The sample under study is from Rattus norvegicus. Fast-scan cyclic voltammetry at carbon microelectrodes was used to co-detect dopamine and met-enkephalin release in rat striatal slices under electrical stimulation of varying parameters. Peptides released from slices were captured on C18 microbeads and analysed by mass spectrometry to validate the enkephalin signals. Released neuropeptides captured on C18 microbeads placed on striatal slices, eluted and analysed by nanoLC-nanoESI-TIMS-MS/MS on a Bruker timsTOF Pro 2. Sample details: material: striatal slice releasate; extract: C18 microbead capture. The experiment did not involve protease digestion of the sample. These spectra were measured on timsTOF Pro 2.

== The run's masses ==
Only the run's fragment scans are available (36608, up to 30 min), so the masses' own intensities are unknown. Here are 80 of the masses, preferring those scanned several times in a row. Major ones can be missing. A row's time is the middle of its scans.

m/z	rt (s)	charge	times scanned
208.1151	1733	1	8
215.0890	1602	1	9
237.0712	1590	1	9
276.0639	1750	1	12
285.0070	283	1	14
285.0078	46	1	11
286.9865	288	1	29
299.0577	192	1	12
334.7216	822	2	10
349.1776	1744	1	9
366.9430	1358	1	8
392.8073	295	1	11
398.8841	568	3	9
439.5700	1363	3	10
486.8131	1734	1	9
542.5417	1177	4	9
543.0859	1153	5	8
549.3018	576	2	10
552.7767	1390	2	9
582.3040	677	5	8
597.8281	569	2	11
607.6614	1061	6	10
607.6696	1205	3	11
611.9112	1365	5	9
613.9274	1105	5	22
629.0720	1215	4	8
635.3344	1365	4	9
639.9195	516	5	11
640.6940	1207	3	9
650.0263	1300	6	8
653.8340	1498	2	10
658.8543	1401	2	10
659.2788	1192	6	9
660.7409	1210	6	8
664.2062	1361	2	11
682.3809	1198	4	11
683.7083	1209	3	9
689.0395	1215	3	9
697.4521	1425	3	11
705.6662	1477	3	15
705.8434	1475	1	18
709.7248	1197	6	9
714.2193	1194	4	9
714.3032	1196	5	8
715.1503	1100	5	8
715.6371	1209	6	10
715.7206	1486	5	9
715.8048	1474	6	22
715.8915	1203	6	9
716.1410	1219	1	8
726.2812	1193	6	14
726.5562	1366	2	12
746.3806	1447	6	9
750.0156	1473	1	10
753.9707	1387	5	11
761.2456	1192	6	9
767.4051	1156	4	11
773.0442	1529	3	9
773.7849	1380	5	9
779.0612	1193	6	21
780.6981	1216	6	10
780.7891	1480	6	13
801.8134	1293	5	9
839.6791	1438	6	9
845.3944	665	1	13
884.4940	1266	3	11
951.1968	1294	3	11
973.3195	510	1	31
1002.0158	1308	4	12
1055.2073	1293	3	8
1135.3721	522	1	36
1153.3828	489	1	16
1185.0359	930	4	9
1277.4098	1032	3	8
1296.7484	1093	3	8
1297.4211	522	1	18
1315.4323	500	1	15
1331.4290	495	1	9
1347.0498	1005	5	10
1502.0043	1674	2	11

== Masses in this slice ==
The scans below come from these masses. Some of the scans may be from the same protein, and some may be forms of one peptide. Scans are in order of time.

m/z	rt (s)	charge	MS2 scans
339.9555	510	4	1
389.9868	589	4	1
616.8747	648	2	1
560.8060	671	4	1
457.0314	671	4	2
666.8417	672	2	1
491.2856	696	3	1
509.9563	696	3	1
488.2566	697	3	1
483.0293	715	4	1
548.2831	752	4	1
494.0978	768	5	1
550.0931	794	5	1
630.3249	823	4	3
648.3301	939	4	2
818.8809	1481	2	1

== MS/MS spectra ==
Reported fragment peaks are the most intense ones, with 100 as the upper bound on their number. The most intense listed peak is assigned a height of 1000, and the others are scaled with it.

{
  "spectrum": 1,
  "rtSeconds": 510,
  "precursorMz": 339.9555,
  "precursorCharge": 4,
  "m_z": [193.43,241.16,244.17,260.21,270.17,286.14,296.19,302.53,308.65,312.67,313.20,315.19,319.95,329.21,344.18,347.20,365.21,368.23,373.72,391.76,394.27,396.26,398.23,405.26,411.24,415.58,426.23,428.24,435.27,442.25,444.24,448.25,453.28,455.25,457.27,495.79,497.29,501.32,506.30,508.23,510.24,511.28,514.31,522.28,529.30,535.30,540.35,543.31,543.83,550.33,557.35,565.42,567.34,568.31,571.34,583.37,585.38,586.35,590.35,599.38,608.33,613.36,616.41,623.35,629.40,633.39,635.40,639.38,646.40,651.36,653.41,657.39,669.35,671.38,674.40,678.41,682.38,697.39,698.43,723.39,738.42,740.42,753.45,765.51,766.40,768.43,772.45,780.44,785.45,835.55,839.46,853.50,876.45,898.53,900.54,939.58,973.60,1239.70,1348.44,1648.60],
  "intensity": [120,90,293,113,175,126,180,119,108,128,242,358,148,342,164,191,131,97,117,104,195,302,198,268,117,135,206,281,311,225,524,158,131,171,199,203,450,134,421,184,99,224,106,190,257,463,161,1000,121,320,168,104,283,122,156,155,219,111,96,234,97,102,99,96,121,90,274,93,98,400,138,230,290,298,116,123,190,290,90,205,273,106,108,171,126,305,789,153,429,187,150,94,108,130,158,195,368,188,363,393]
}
Suggested sequence: SKIQKTKVEAPK (confident, 99%)
Source protein: Neurofilament medium polypeptide (Nefm, P12839)
Peak assignments: 543.31 [y5], 772.45 [y7], 444.24 [y4], 506.30 [y9-NH3^2], 315.19 [y3], 329.21 [b3], 671.38 [y6], 244.17 [y2], 567.34 [b5-H2O], 428.24 [int KVEA], 635.40 [y11^2], 442.25 [y8-NH3^2], 585.38 [b5], 426.23 [y4-H2O], 457.27 [b4], 900.54 [y8], 571.34 [y10^2], 653.41 [y6-H2O]

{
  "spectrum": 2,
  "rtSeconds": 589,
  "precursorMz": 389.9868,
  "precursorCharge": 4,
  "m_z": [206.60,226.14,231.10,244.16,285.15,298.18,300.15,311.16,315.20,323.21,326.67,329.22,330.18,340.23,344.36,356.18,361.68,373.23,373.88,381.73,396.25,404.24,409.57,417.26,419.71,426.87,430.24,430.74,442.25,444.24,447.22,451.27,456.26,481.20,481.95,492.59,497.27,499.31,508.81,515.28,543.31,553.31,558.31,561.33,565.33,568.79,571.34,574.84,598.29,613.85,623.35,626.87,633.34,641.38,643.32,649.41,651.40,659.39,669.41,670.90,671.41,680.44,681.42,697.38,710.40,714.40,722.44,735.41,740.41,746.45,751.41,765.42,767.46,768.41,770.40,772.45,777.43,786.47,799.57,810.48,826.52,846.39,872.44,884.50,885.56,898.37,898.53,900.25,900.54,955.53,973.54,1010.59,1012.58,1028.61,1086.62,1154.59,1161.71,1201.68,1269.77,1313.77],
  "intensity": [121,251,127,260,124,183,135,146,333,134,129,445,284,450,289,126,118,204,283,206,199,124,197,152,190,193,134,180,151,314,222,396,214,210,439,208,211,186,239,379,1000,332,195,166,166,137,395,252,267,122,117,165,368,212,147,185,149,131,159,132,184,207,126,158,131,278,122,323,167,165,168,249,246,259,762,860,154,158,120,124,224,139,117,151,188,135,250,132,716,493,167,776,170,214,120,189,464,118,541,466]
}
Against scan 1, this peptide measures about 200.13 Da heavier. The peaks in common include scan 1's y2, y3, y4, y5, y7, y8 and y10^2.
Suggested sequence: ISSKIQKTKVEAPK (confident, 99%)
Source protein: Neurofilament medium polypeptide (Nefm, P12839)
Peak assignments: 543.31 [y5], 772.45 [y7], 1010.59 [y9-H2O], 900.54 [y8], 1269.77 [y11], 1313.77 [b12], 329.22 [int SKI], 481.95 [y13^3], 571.34 [y10^2], 315.20 [y3], 444.24 [y4], 244.16 [y2], 767.46 [b7-H2O], 1028.61 [y9], 499.31 [b9-NH3^2], 671.41 [y6], 298.18 [y3-NH3], 626.87 [y11-NH3^2], 697.38 [b13-NH3^2], 442.25 [y8-NH3^2], 300.15 [int VEA], 722.44 [y13^2]

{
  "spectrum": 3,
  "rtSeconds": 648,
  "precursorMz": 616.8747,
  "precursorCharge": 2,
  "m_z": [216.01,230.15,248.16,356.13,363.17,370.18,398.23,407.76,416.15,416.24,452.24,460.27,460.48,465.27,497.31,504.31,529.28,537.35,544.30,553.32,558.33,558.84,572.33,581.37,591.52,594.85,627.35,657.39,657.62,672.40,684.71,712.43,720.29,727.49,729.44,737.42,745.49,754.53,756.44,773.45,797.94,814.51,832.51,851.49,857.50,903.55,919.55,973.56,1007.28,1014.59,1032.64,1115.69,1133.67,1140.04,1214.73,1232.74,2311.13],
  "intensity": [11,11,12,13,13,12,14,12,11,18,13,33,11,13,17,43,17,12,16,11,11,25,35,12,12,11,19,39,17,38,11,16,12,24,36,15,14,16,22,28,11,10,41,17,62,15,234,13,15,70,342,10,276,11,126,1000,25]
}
Suggested sequence: VTISSKIQKTK (confident, 99%)
Source protein: Neurofilament medium polypeptide (Nefm, P12839)
Peak assignments: 1232.74 [prec], 1032.64 [y9], 1133.67 [y10], 919.55 [y8], 1014.59 [y9-H2O], 857.50 [b8], 504.31 [y4], 832.51 [y7], 729.44 [b7], 460.27 [y8^2], 558.84 [y10-NH3^2], 727.49 [y6-H2O], 416.24 [int ISSK], 712.43 [b7-NH3], 745.49 [y6], 248.16 [y2], 407.76 [y7-H2O^2], 230.15 [y2-H2O], 558.33 [y10-H2O^2], 1115.69 [y10-H2O], 814.51 [y7-H2O]

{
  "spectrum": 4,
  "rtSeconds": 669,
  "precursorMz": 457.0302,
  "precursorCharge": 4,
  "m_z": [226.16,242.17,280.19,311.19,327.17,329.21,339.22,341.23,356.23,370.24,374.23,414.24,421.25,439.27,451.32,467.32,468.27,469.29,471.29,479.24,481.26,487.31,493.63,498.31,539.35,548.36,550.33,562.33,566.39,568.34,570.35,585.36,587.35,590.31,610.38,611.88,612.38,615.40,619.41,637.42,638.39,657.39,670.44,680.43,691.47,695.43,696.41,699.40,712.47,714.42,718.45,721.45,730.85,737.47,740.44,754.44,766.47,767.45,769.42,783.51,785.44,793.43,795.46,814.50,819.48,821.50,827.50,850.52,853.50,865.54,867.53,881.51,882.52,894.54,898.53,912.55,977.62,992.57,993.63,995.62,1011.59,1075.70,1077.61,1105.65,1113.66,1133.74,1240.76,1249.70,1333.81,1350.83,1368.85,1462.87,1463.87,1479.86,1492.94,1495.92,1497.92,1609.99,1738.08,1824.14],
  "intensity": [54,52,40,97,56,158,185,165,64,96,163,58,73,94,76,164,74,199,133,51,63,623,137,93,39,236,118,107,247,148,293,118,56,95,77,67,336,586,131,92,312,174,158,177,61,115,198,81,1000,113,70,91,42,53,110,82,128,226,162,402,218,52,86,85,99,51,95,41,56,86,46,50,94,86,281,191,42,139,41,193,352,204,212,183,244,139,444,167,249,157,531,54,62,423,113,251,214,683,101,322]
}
Relative to scan 1, the neutral mass is about 468.30 Da heavier. Shared peaks include that scan's b3. Moved by the same mass: scan 1's y2 to 712.47 (y6 here), y3 to 783.51 (y7 here), y4 to 912.55 (y8 here), y5 to 1011.59 (y9 here), y7 to 1240.76 (y11 here).
Suggested sequence: SKIQKTKVEAPKLKVQ (confident, 99%)
Source protein: Neurofilament medium polypeptide (Nefm, P12839)
Peak assignments: 712.47 [y6], 1609.99 [y14], 487.31 [y4], 615.40 [y5], 1368.85 [y12], 1240.76 [y11], 1479.86 [y13-NH3], 783.51 [y7], 1011.59 [y9], 612.38 [y11-NH3^2], 570.35 [y10^2], 566.39 [int PKLKV], 1113.66 [b10], 912.55 [y8], 374.23 [y3], 329.21 [b3], 1350.83 [y12-H2O], 568.34 [b5-NH3], 471.29 [int IQKT], 766.47 [y7-NH3], 585.36 [b5], 695.43 [y6-NH3], 740.44 [y13-NH3^2], 1738.08 [y15], 370.24 [int KIQ], 439.27 [b4-H2O], 894.54 [y8-H2O], 814.50 [b7], 611.88 [y11-H2O^2], 414.24 [y11^3], 993.63 [y9-H2O]

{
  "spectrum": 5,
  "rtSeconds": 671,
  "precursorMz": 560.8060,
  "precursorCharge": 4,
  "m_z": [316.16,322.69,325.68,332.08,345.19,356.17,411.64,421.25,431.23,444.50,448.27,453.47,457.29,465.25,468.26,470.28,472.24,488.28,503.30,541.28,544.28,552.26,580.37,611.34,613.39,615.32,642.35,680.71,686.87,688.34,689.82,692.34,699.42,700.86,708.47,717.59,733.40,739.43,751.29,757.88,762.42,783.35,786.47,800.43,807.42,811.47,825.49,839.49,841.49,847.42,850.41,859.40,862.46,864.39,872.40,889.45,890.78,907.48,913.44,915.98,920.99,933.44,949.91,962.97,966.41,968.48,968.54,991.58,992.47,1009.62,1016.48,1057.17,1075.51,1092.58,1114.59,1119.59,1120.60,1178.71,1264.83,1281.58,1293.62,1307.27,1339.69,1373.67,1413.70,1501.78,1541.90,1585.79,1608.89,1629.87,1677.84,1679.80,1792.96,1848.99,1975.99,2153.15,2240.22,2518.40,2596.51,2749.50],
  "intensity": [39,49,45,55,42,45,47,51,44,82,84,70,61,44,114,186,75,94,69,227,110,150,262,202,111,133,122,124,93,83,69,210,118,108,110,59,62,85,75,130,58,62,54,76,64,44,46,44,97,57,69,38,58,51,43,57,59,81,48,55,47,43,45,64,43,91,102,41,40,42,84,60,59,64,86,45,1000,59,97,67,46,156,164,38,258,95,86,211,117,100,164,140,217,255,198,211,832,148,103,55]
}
Suggested sequence: KKVEKITSEGGDGATKYITKS (probable, 90%)
Source protein: Neurofilament medium polypeptide (Nefm, P12839)
Peak assignments: 1120.60 [prec^2], 2240.22 [prec], 1413.70 [y14], 1792.96 [b17], 692.34 [b14-NH3^2], 611.34 [y5], 757.88 [y15^2], 613.39 [b5], 708.47 [b6-H2O], 700.86 [b14^2], 968.54 [y9], 1629.87 [b16], 1501.78 [b15], 739.43 [y6], 448.27 [y4], 431.23 [y4-NH3], 992.47 [y19^2]

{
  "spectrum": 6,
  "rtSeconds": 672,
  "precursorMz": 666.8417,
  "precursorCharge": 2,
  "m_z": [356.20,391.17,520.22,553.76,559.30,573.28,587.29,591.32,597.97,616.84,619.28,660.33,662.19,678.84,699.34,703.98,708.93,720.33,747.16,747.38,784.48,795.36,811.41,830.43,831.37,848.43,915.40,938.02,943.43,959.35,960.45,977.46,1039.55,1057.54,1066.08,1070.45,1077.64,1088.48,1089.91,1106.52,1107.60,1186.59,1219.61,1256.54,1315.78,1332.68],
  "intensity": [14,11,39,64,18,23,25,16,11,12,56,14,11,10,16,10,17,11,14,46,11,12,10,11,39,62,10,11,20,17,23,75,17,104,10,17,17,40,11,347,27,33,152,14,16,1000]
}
Suggested sequence: IIEETKVEDEK (confident, 99%)
Source protein: Neurofilament medium polypeptide (Nefm, P12839)
Peak assignments: 1332.68 [prec], 1106.52 [y9], 1219.61 [y10], 1057.54 [b9], 977.46 [y8], 553.76 [y9^2], 848.43 [y7], 619.28 [y5], 747.38 [y6], 1088.48 [y9-H2O], 520.22 [y4], 831.37 [y7-NH3], 1186.59 [b10], 960.45 [y8-NH3], 1039.55 [b9-H2O], 356.20 [b3], 391.17 [y3], 830.43 [y7-H2O]

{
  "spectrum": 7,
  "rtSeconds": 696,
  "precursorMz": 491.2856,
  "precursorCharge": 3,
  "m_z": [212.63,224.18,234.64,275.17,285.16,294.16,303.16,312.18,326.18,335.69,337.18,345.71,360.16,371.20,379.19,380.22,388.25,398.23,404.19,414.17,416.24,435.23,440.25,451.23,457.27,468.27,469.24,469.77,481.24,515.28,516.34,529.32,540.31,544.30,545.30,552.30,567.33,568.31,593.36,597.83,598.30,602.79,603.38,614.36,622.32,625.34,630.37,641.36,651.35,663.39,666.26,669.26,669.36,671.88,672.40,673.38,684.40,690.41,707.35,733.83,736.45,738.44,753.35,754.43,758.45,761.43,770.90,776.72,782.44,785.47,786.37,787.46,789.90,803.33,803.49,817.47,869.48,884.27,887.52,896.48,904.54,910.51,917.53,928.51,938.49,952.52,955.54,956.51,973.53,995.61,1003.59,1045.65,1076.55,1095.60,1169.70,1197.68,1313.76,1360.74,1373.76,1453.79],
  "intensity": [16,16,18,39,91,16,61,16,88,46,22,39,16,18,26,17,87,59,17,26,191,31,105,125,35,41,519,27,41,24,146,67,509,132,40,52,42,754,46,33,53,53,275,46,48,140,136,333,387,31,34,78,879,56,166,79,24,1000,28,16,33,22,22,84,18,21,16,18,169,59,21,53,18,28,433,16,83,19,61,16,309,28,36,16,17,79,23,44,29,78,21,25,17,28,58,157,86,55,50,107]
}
Suggested sequence: RQPSVTISSKIQK (confident, 99%)
Source protein: Neurofilament medium polypeptide (Nefm, P12839)
Peak assignments: 690.41 [y6], 669.36 [b6], 568.31 [b5], 469.24 [b4], 540.31 [a5], 803.49 [y7], 651.35 [b6-H2O], 641.36 [a6], 904.54 [y8], 603.38 [y5], 416.24 [int ISSK], 782.44 [b7], 672.40 [y6-H2O], 1197.68 [b11], 516.34 [y4], 451.23 [b4-H2O], 285.16 [b2], 326.18 [b6-H2O^2], 388.25 [y3], 869.48 [b8], 673.38 [y6-NH3], 303.16 [int SSK], 887.52 [y8-NH3], 785.47 [y7-H2O], 1169.70 [y11-H2O], 956.51 [b9], 275.17 [y2], 345.71 [y6^2], 457.27 [int SKIQ], 663.39 [b12^2], 1003.59 [y9], 938.49 [b9-H2O], 928.51 [a9]

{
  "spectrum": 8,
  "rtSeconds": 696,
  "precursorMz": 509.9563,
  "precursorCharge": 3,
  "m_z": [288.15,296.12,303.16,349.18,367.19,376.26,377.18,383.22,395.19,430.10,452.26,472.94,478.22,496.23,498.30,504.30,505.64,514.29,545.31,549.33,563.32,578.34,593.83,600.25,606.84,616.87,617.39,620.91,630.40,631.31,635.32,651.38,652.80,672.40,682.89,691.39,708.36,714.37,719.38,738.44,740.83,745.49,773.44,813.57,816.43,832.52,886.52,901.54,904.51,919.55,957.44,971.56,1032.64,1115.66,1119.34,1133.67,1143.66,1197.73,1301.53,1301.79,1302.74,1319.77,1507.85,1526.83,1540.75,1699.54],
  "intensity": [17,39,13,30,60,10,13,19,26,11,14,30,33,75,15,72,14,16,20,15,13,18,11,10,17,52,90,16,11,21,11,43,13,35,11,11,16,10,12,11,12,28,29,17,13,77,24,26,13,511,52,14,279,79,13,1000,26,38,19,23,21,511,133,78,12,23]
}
Relative to scan 3, the neutral mass is about 295.11 Da heavier. The peaks in common include that scan's y4, y6, y7, y8, y9 and y10.
Suggested sequence: (pyro)-QPSVTISSKIQKTK (confident, 99%)
Source protein: Neurofilament medium polypeptide (Nefm, P12839)
Peak assignments: 1133.67 [y10], 919.55 [y8], 1319.77 [y12], 1032.64 [y9], 617.39 [y5], 1115.66 [y10-H2O], 832.52 [y7], 496.23 [b5], 504.30 [y4], 367.19 [a4], 616.87 [y11^2], 651.38 [y12-H2O^2], 296.12 [b3], 478.22 [b5-H2O], 472.94 [y13^3], 745.49 [y6], 901.54 [y8-H2O], 395.19 [b4], 1301.79 [y12-H2O], 1302.74 [y12-NH3], 288.15 [int SVT], 377.18 [b4-H2O], 682.89 [b13-NH3^2], 691.39 [b13^2], 376.26 [y3]

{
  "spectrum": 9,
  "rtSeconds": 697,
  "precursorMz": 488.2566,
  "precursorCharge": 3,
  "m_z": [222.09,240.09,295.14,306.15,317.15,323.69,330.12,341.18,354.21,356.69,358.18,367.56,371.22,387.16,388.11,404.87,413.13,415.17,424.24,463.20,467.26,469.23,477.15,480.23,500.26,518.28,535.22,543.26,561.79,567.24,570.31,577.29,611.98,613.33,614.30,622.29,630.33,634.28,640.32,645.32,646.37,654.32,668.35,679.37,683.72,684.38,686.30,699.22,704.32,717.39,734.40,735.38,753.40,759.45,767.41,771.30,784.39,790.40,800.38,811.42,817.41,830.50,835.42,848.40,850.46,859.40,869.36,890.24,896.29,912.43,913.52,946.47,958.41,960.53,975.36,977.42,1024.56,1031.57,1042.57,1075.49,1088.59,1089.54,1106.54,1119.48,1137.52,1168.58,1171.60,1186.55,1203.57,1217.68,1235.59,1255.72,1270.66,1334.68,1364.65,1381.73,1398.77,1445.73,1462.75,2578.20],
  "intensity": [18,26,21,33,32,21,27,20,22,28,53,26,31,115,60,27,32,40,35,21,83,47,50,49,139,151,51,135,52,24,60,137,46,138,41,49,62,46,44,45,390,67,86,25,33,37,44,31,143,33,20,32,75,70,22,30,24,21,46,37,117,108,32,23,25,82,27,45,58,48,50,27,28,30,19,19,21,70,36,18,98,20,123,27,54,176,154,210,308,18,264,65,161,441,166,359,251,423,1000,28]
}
Suggested sequence: KVEEM(ox)AIKEEIK (probable, 95%)
Source protein: Neurofilament medium polypeptide (Nefm, P12839)
Peak assignments: 1462.75 [prec], 1334.68 [y11], 646.37 [y5], 1203.57 [b10], 1235.59 [y10], 1186.55 [b10-NH3], 1270.66 [y11-CH4SO], 1171.60 [y10-CH4SO], 518.28 [y4], 704.32 [b6], 500.26 [y4-H2O], 1106.54 [y9], 817.41 [b7], 830.50 [y7], 1088.59 [y9-H2O], 753.40 [b7-CH4SO], 759.45 [y6], 913.52 [y8-CH4SO], 469.23 [b4-NH3], 800.38 [b7-NH3], 640.32 [b6-CH4SO], 686.30 [b6-H2O], 1042.57 [y9-CH4SO], 317.15 [b5^2], 371.22 [y3-H2O], 960.53 [y8-NH3], 323.69 [y5^2], 1089.54 [y9-NH3]

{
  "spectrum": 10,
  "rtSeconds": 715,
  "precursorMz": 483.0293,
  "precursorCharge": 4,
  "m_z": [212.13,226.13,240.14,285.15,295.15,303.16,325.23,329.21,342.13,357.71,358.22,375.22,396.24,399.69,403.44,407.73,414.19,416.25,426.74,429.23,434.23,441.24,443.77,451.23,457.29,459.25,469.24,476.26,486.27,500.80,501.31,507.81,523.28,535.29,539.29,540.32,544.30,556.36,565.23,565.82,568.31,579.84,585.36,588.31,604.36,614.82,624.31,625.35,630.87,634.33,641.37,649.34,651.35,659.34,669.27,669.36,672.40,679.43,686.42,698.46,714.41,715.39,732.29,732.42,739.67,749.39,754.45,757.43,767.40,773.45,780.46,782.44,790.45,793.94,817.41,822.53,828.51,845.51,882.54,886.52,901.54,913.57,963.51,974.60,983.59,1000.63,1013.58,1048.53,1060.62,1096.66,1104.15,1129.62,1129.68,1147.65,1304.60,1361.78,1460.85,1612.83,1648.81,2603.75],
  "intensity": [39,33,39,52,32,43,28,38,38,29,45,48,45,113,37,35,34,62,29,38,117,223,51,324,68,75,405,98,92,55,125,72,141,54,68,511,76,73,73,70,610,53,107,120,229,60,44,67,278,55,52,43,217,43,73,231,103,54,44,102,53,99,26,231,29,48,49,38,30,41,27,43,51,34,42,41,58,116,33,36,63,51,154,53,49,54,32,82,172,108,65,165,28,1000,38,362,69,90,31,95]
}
Against scan 7, the neutral mass is about 457.25 Da heavier. The peaks in common include that scan's b4, b5, b6 and b7. Moved by the same mass: that scan's y2 to 732.42 (y6 here), y3 to 845.51 (y7 here), y5 to 1060.62 (y9 here), y6 to 1147.65 (y10 here), y8 to 1361.78 (y12 here).
Suggested sequence: RQPSVTISSKIQKTKVE (confident, 99%)
Source protein: Neurofilament medium polypeptide (Nefm, P12839)
Peak assignments: 1147.65 [y10], 568.31 [b5], 540.32 [a5], 469.24 [b4], 1361.78 [y12], 451.23 [b4-H2O], 630.87 [y11^2], 732.42 [y6], 669.36 [b6], 604.36 [y5], 441.24 [a4], 651.35 [b6-H2O], 1060.62 [y9], 1129.62 [y10-H2O], 845.51 [y7], 672.40 [y12-H2O^2], 715.39 [y6-NH3], 476.26 [y4], 459.25 [y4-NH3], 565.82 [y10-NH3^2], 1460.85 [y13], 416.25 [int ISSK], 714.41 [y6-H2O], 641.37 [a6], 285.15 [int SSK-H2O], 754.45 [a7], 375.22 [y3], 782.44 [b7], 303.16 [int SSK], 329.21 [int SKI], 226.13 [b4-H2O^2], 357.71 [y6-H2O^2]

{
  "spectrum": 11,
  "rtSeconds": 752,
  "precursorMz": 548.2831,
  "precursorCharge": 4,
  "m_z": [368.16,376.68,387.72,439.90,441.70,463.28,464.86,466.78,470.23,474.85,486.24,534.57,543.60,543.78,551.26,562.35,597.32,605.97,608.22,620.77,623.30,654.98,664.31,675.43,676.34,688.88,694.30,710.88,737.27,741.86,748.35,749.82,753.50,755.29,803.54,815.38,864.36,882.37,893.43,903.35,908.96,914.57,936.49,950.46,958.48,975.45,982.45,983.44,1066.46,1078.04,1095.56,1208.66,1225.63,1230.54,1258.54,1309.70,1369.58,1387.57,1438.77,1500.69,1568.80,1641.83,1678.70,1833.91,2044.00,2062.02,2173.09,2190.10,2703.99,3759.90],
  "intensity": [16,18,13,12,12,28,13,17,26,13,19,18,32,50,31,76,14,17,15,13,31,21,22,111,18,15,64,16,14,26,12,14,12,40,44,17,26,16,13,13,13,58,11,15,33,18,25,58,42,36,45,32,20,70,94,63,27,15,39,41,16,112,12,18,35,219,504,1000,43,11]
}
Suggested sequence: KVEEHEETFEEKLVSTKK (confident, 99%)
Source protein: Neurofilament medium polypeptide (Nefm, P12839)
Peak assignments: 2190.10 [prec], 2062.02 [y17], 675.43 [y6], 1258.54 [b10], 562.35 [y5], 1230.54 [a10], 694.30 [b11^2], 1309.70 [y11], 914.57 [y8-H2O], 543.78 [prec-H2O^4], 1095.56 [prec^2], 803.54 [y7], 1438.77 [y12], 2044.00 [b17], 958.48 [b16^2], 1208.66 [y10], 543.60 [b13^3], 623.30 [b5], 463.28 [y4], 1369.58 [b11-H2O], 864.36 [b7-NH3], 982.45 [b8], 654.98 [y16^3], 486.24 [b4], 376.68 [b6^2], 1833.91 [y15], 466.78 [y8^2], 710.88 [y12-H2O^2], 368.16 [b6-NH3^2], 1387.57 [b11], 749.82 [b12-NH3^2], 620.77 [b10-H2O^2], 908.96 [y15-NH3^2]

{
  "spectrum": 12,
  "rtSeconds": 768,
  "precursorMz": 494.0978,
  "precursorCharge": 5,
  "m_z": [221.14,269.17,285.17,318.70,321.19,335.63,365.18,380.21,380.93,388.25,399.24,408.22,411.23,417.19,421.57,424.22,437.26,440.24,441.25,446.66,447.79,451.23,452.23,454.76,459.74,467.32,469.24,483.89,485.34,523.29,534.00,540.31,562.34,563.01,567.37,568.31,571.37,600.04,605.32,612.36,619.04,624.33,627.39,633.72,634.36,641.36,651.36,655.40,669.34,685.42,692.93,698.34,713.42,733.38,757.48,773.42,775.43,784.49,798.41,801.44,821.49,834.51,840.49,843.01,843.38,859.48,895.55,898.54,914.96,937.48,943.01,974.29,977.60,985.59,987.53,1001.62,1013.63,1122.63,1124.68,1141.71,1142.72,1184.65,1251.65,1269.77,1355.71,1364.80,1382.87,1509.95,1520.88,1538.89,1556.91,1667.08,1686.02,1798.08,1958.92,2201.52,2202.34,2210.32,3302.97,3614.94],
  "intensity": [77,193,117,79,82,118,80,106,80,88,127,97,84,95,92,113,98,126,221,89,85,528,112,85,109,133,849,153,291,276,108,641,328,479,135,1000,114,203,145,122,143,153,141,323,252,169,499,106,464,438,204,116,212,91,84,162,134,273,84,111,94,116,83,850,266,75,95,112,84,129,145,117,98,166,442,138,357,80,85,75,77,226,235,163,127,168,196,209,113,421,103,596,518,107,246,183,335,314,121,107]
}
Compared with scan 10, the neutral mass is about 537.36 Da heavier. Recurring here: that scan's b4 and b5. Shifted by that mass: scan 10's y4 to 1013.63 (y9 here), y5 to 1141.71 (y10 here), y6 to 1269.77 (y11 here), y7 to 1382.87 (y12 here).
Suggested sequence: RQPSVTISSKIQKTKVEAPKLK (confident, 99%)
Source protein: Neurofilament medium polypeptide (Nefm, P12839)
Peak assignments: 568.31 [b5], 843.01 [y15^2], 469.24 [b4], 540.31 [a5], 451.23 [b4-H2O], 651.36 [b6-H2O], 669.34 [b6], 685.42 [y6], 1013.63 [y9], 562.34 [y15^3], 633.72 [y17^3], 485.34 [y4], 784.49 [y7], 441.25 [a4], 600.04 [y16^3], 1382.87 [y12], 641.36 [a6], 1269.77 [y11], 467.32 [y4-H2O], 285.17 [b2], 834.51 [y15-NH3^2], 571.37 [y10^2], 452.23 [b4-NH3], 1798.08 [y16], 895.55 [y8-NH3], 1124.68 [y10-NH3], 447.79 [y8-H2O^2], 365.18 [b3-NH3], 1142.72 [y10 isotope], 1141.71 [y10]

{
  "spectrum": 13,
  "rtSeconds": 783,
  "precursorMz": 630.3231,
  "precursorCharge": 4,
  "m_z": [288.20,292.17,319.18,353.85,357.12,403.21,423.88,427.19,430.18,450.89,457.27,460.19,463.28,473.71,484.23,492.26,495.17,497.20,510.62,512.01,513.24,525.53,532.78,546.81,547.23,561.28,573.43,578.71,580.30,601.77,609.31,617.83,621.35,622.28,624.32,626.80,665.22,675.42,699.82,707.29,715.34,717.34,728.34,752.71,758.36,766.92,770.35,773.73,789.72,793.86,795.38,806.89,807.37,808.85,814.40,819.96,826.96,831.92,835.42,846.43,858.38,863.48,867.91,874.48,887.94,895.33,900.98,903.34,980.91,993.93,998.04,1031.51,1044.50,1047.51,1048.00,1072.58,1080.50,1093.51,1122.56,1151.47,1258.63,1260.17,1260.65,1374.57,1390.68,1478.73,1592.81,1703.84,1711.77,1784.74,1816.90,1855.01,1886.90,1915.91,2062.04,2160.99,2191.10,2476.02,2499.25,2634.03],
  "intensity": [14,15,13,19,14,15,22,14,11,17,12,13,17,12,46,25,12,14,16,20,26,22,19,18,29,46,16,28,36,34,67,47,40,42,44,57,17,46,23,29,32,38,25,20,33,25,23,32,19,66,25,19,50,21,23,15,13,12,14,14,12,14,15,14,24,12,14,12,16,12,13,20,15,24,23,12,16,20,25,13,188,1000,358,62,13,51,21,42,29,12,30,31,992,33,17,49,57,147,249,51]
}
Compared with scan 11, the neutral mass is about 328.16 Da heavier. Shared peaks include scan 11's y4, y6 and y17. Moved by the same mass, divided by the ion's charge: scan 11's b4 to 814.40 (b7 here), b11^2 to 858.38 (b14^2 here), b16^2 to 1122.56 (b19^2 here).
Suggested sequence: VTQKVEEHEETFEEKLVSTKK (probable, 90%)
Source protein: Neurofilament medium polypeptide (Nefm, P12839)
Peak assignments: 793.86 [b13^2], 675.42 [y6], 1816.90 [y15-NH3], 1122.56 [b19^2], 814.40 [b7], 1031.51 [y17^2], 463.28 [y4], 2062.04 [y17], 1080.50 [b9], 457.27 [b4], 858.38 [b14^2]

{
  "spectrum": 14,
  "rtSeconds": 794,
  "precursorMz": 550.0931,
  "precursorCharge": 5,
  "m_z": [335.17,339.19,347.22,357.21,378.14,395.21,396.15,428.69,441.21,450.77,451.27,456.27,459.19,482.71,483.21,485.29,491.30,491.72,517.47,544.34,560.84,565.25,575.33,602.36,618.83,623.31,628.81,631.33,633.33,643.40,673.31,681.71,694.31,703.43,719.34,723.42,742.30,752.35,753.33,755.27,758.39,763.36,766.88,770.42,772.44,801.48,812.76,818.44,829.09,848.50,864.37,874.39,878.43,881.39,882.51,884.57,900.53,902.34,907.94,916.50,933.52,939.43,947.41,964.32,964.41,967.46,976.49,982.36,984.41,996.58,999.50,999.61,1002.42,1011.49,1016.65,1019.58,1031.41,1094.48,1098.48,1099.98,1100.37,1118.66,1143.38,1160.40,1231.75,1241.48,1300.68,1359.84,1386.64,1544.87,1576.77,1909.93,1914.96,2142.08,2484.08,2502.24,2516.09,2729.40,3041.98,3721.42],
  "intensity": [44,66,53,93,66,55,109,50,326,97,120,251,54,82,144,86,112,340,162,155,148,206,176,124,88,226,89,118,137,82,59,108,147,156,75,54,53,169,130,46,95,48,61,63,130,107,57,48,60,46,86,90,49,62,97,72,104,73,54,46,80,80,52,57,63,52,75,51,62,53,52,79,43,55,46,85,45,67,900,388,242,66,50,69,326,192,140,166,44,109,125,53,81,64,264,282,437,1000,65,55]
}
Compared with scan 11, the neutral mass is about 556.33 Da heavier. Shared peaks include that scan's b5 and b11^2. Moved by the same mass: scan 11's y5 to 1118.66 (y10 here), y6 to 1231.75 (y11 here), y7 to 1359.84 (y12 here).
Suggested sequence: KVEEHEETFEEKLVSTKKVEKVT (confident, 99%)
Source protein: Neurofilament medium polypeptide (Nefm, P12839)
Peak assignments: 491.72 [b8^2], 441.21 [b7^2], 1231.75 [y11], 2502.24 [y21-NH3], 456.27 [int VEKV], 623.31 [b5], 565.25 [b9^2], 575.33 [y5], 752.35 [b6], 1359.84 [y12], 703.43 [y6], 694.31 [b11^2], 483.21 [b8-NH3^2], 1300.68 [y22-H2O^2], 396.15 [int EEH], 357.21 [b3], 864.37 [b7-NH3], 1019.58 [y9], 482.71 [b8-H2O^2], 933.52 [y16^2], 378.14 [int EEH-H2O], 339.19 [b3-H2O], 1118.66 [y10], 964.41 [b8-H2O], 881.39 [b7], 907.94 [b15^2], 347.22 [y3]

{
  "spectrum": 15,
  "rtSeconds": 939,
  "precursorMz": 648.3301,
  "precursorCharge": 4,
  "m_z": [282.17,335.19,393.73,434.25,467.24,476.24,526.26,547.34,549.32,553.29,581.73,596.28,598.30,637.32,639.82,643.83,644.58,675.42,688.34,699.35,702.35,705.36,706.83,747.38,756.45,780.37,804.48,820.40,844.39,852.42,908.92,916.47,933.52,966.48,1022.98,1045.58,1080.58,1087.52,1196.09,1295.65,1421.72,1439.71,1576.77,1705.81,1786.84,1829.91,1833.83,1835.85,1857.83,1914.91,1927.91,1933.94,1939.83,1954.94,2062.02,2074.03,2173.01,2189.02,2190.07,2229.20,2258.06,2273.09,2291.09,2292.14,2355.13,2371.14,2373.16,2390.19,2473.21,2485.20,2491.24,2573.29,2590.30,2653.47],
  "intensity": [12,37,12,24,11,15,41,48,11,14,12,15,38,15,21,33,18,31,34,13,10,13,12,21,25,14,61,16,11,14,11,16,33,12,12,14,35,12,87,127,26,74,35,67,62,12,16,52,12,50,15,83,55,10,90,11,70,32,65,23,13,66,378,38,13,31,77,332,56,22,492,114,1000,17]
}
Suggested sequence: VTVTQKVEEHEETFEEKLVSTK (confident, 99%)
Source protein: Neurofilament medium polypeptide (Nefm, P12839)
Peak assignments: 2590.30 [prec], 2491.24 [y21], 2390.19 [y20], 1295.65 [prec^2], 2062.02 [y17], 1933.94 [y16], 2373.16 [y20-NH3], 1439.71 [y12], 1705.81 [y14], 2273.09 [y19-H2O], 2190.07 [y18], 1786.84 [b15], 804.48 [y7], 2473.21 [y21-H2O], 547.34 [y5], 526.26 [y13^3], 598.30 [y20^4], 335.19 [y3], 1576.77 [y13], 1080.58 [y9], 933.52 [y8], 643.83 [prec-H2O^4], 756.45 [b7], 434.25 [y4], 820.40 [b14-H2O^2], 596.28 [b15^3], 393.73 [y7-H2O^2], 908.92 [y15-H2O^2]

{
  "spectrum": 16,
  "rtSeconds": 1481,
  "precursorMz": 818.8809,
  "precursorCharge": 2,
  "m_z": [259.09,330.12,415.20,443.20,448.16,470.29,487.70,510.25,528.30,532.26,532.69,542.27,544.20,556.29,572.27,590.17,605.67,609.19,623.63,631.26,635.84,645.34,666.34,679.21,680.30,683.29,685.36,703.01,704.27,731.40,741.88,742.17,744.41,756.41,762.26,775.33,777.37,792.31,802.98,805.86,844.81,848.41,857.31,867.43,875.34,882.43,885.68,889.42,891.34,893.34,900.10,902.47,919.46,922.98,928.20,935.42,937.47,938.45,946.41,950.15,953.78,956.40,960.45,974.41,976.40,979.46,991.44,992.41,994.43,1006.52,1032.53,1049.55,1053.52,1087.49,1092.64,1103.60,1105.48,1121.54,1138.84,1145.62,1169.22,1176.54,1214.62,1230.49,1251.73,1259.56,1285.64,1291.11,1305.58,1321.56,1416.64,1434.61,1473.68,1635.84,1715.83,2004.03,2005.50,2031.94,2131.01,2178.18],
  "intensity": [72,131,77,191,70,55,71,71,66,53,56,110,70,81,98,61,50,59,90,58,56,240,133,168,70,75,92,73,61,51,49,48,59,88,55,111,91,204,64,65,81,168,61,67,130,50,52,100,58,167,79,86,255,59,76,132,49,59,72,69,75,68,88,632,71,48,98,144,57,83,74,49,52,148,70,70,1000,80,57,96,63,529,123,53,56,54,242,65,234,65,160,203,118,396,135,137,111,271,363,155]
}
Suggested sequence: SEM(ox)EDALTVIAEELA (confident, 99%)
Source protein: Neurofilament medium polypeptide (Nefm, P12839)
Peak assignments: 1105.48 [b10], 974.41 [b9-H2O], 1176.54 [b11], 645.34 [y6], 1305.58 [b12], 792.31 [b7], 1434.61 [b13], 443.20 [y4-H2O], 679.21 [b6], 893.34 [b8], 1087.49 [b10-H2O], 992.41 [b9], 330.12 [int AEE], 875.34 [b8-H2O], 590.17 [b5-H2O], 744.41 [y7], 532.26 [y5]

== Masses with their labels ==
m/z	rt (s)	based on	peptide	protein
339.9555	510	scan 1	SKIQKTKVEAPK	Nefm
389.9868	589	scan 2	ISSKIQKTKVEAPK	Nefm
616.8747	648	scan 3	VTISSKIQKTK	Nefm
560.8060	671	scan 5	KKVEKITSEGGDGATKYITKS	Nefm
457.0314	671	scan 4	SKIQKTKVEAPKLKVQ	Nefm
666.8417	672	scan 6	IIEETKVEDEK	Nefm
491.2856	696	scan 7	RQPSVTISSKIQK	Nefm
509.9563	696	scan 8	(pyro)-QPSVTISSKIQKTK	Nefm
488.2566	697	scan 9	KVEEM(ox)AIKEEIK	Nefm
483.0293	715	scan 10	RQPSVTISSKIQKTKVE	Nefm
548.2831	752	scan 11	KVEEHEETFEEKLVSTKK	Nefm
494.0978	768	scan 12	RQPSVTISSKIQKTKVEAPKLK	Nefm
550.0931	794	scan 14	KVEEHEETFEEKLVSTKKVEKVT	Nefm
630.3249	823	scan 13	VTQKVEEHEETFEEKLVSTKK	Nefm
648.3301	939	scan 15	VTVTQKVEEHEETFEEKLVSTK	Nefm
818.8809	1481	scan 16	SEM(ox)EDALTVIAEELA	Nefm

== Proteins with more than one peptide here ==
- Scans 1, 2, 3, 4, 5, 6, 7, 8, 9, 10, 11, 12, 13, 14, 15 and 16: 16 peptides of Neurofilament medium polypeptide (Nefm, P12839). These scans cover residues 426-449, 456-481, 584-595 and 786-834 of its 846 residues.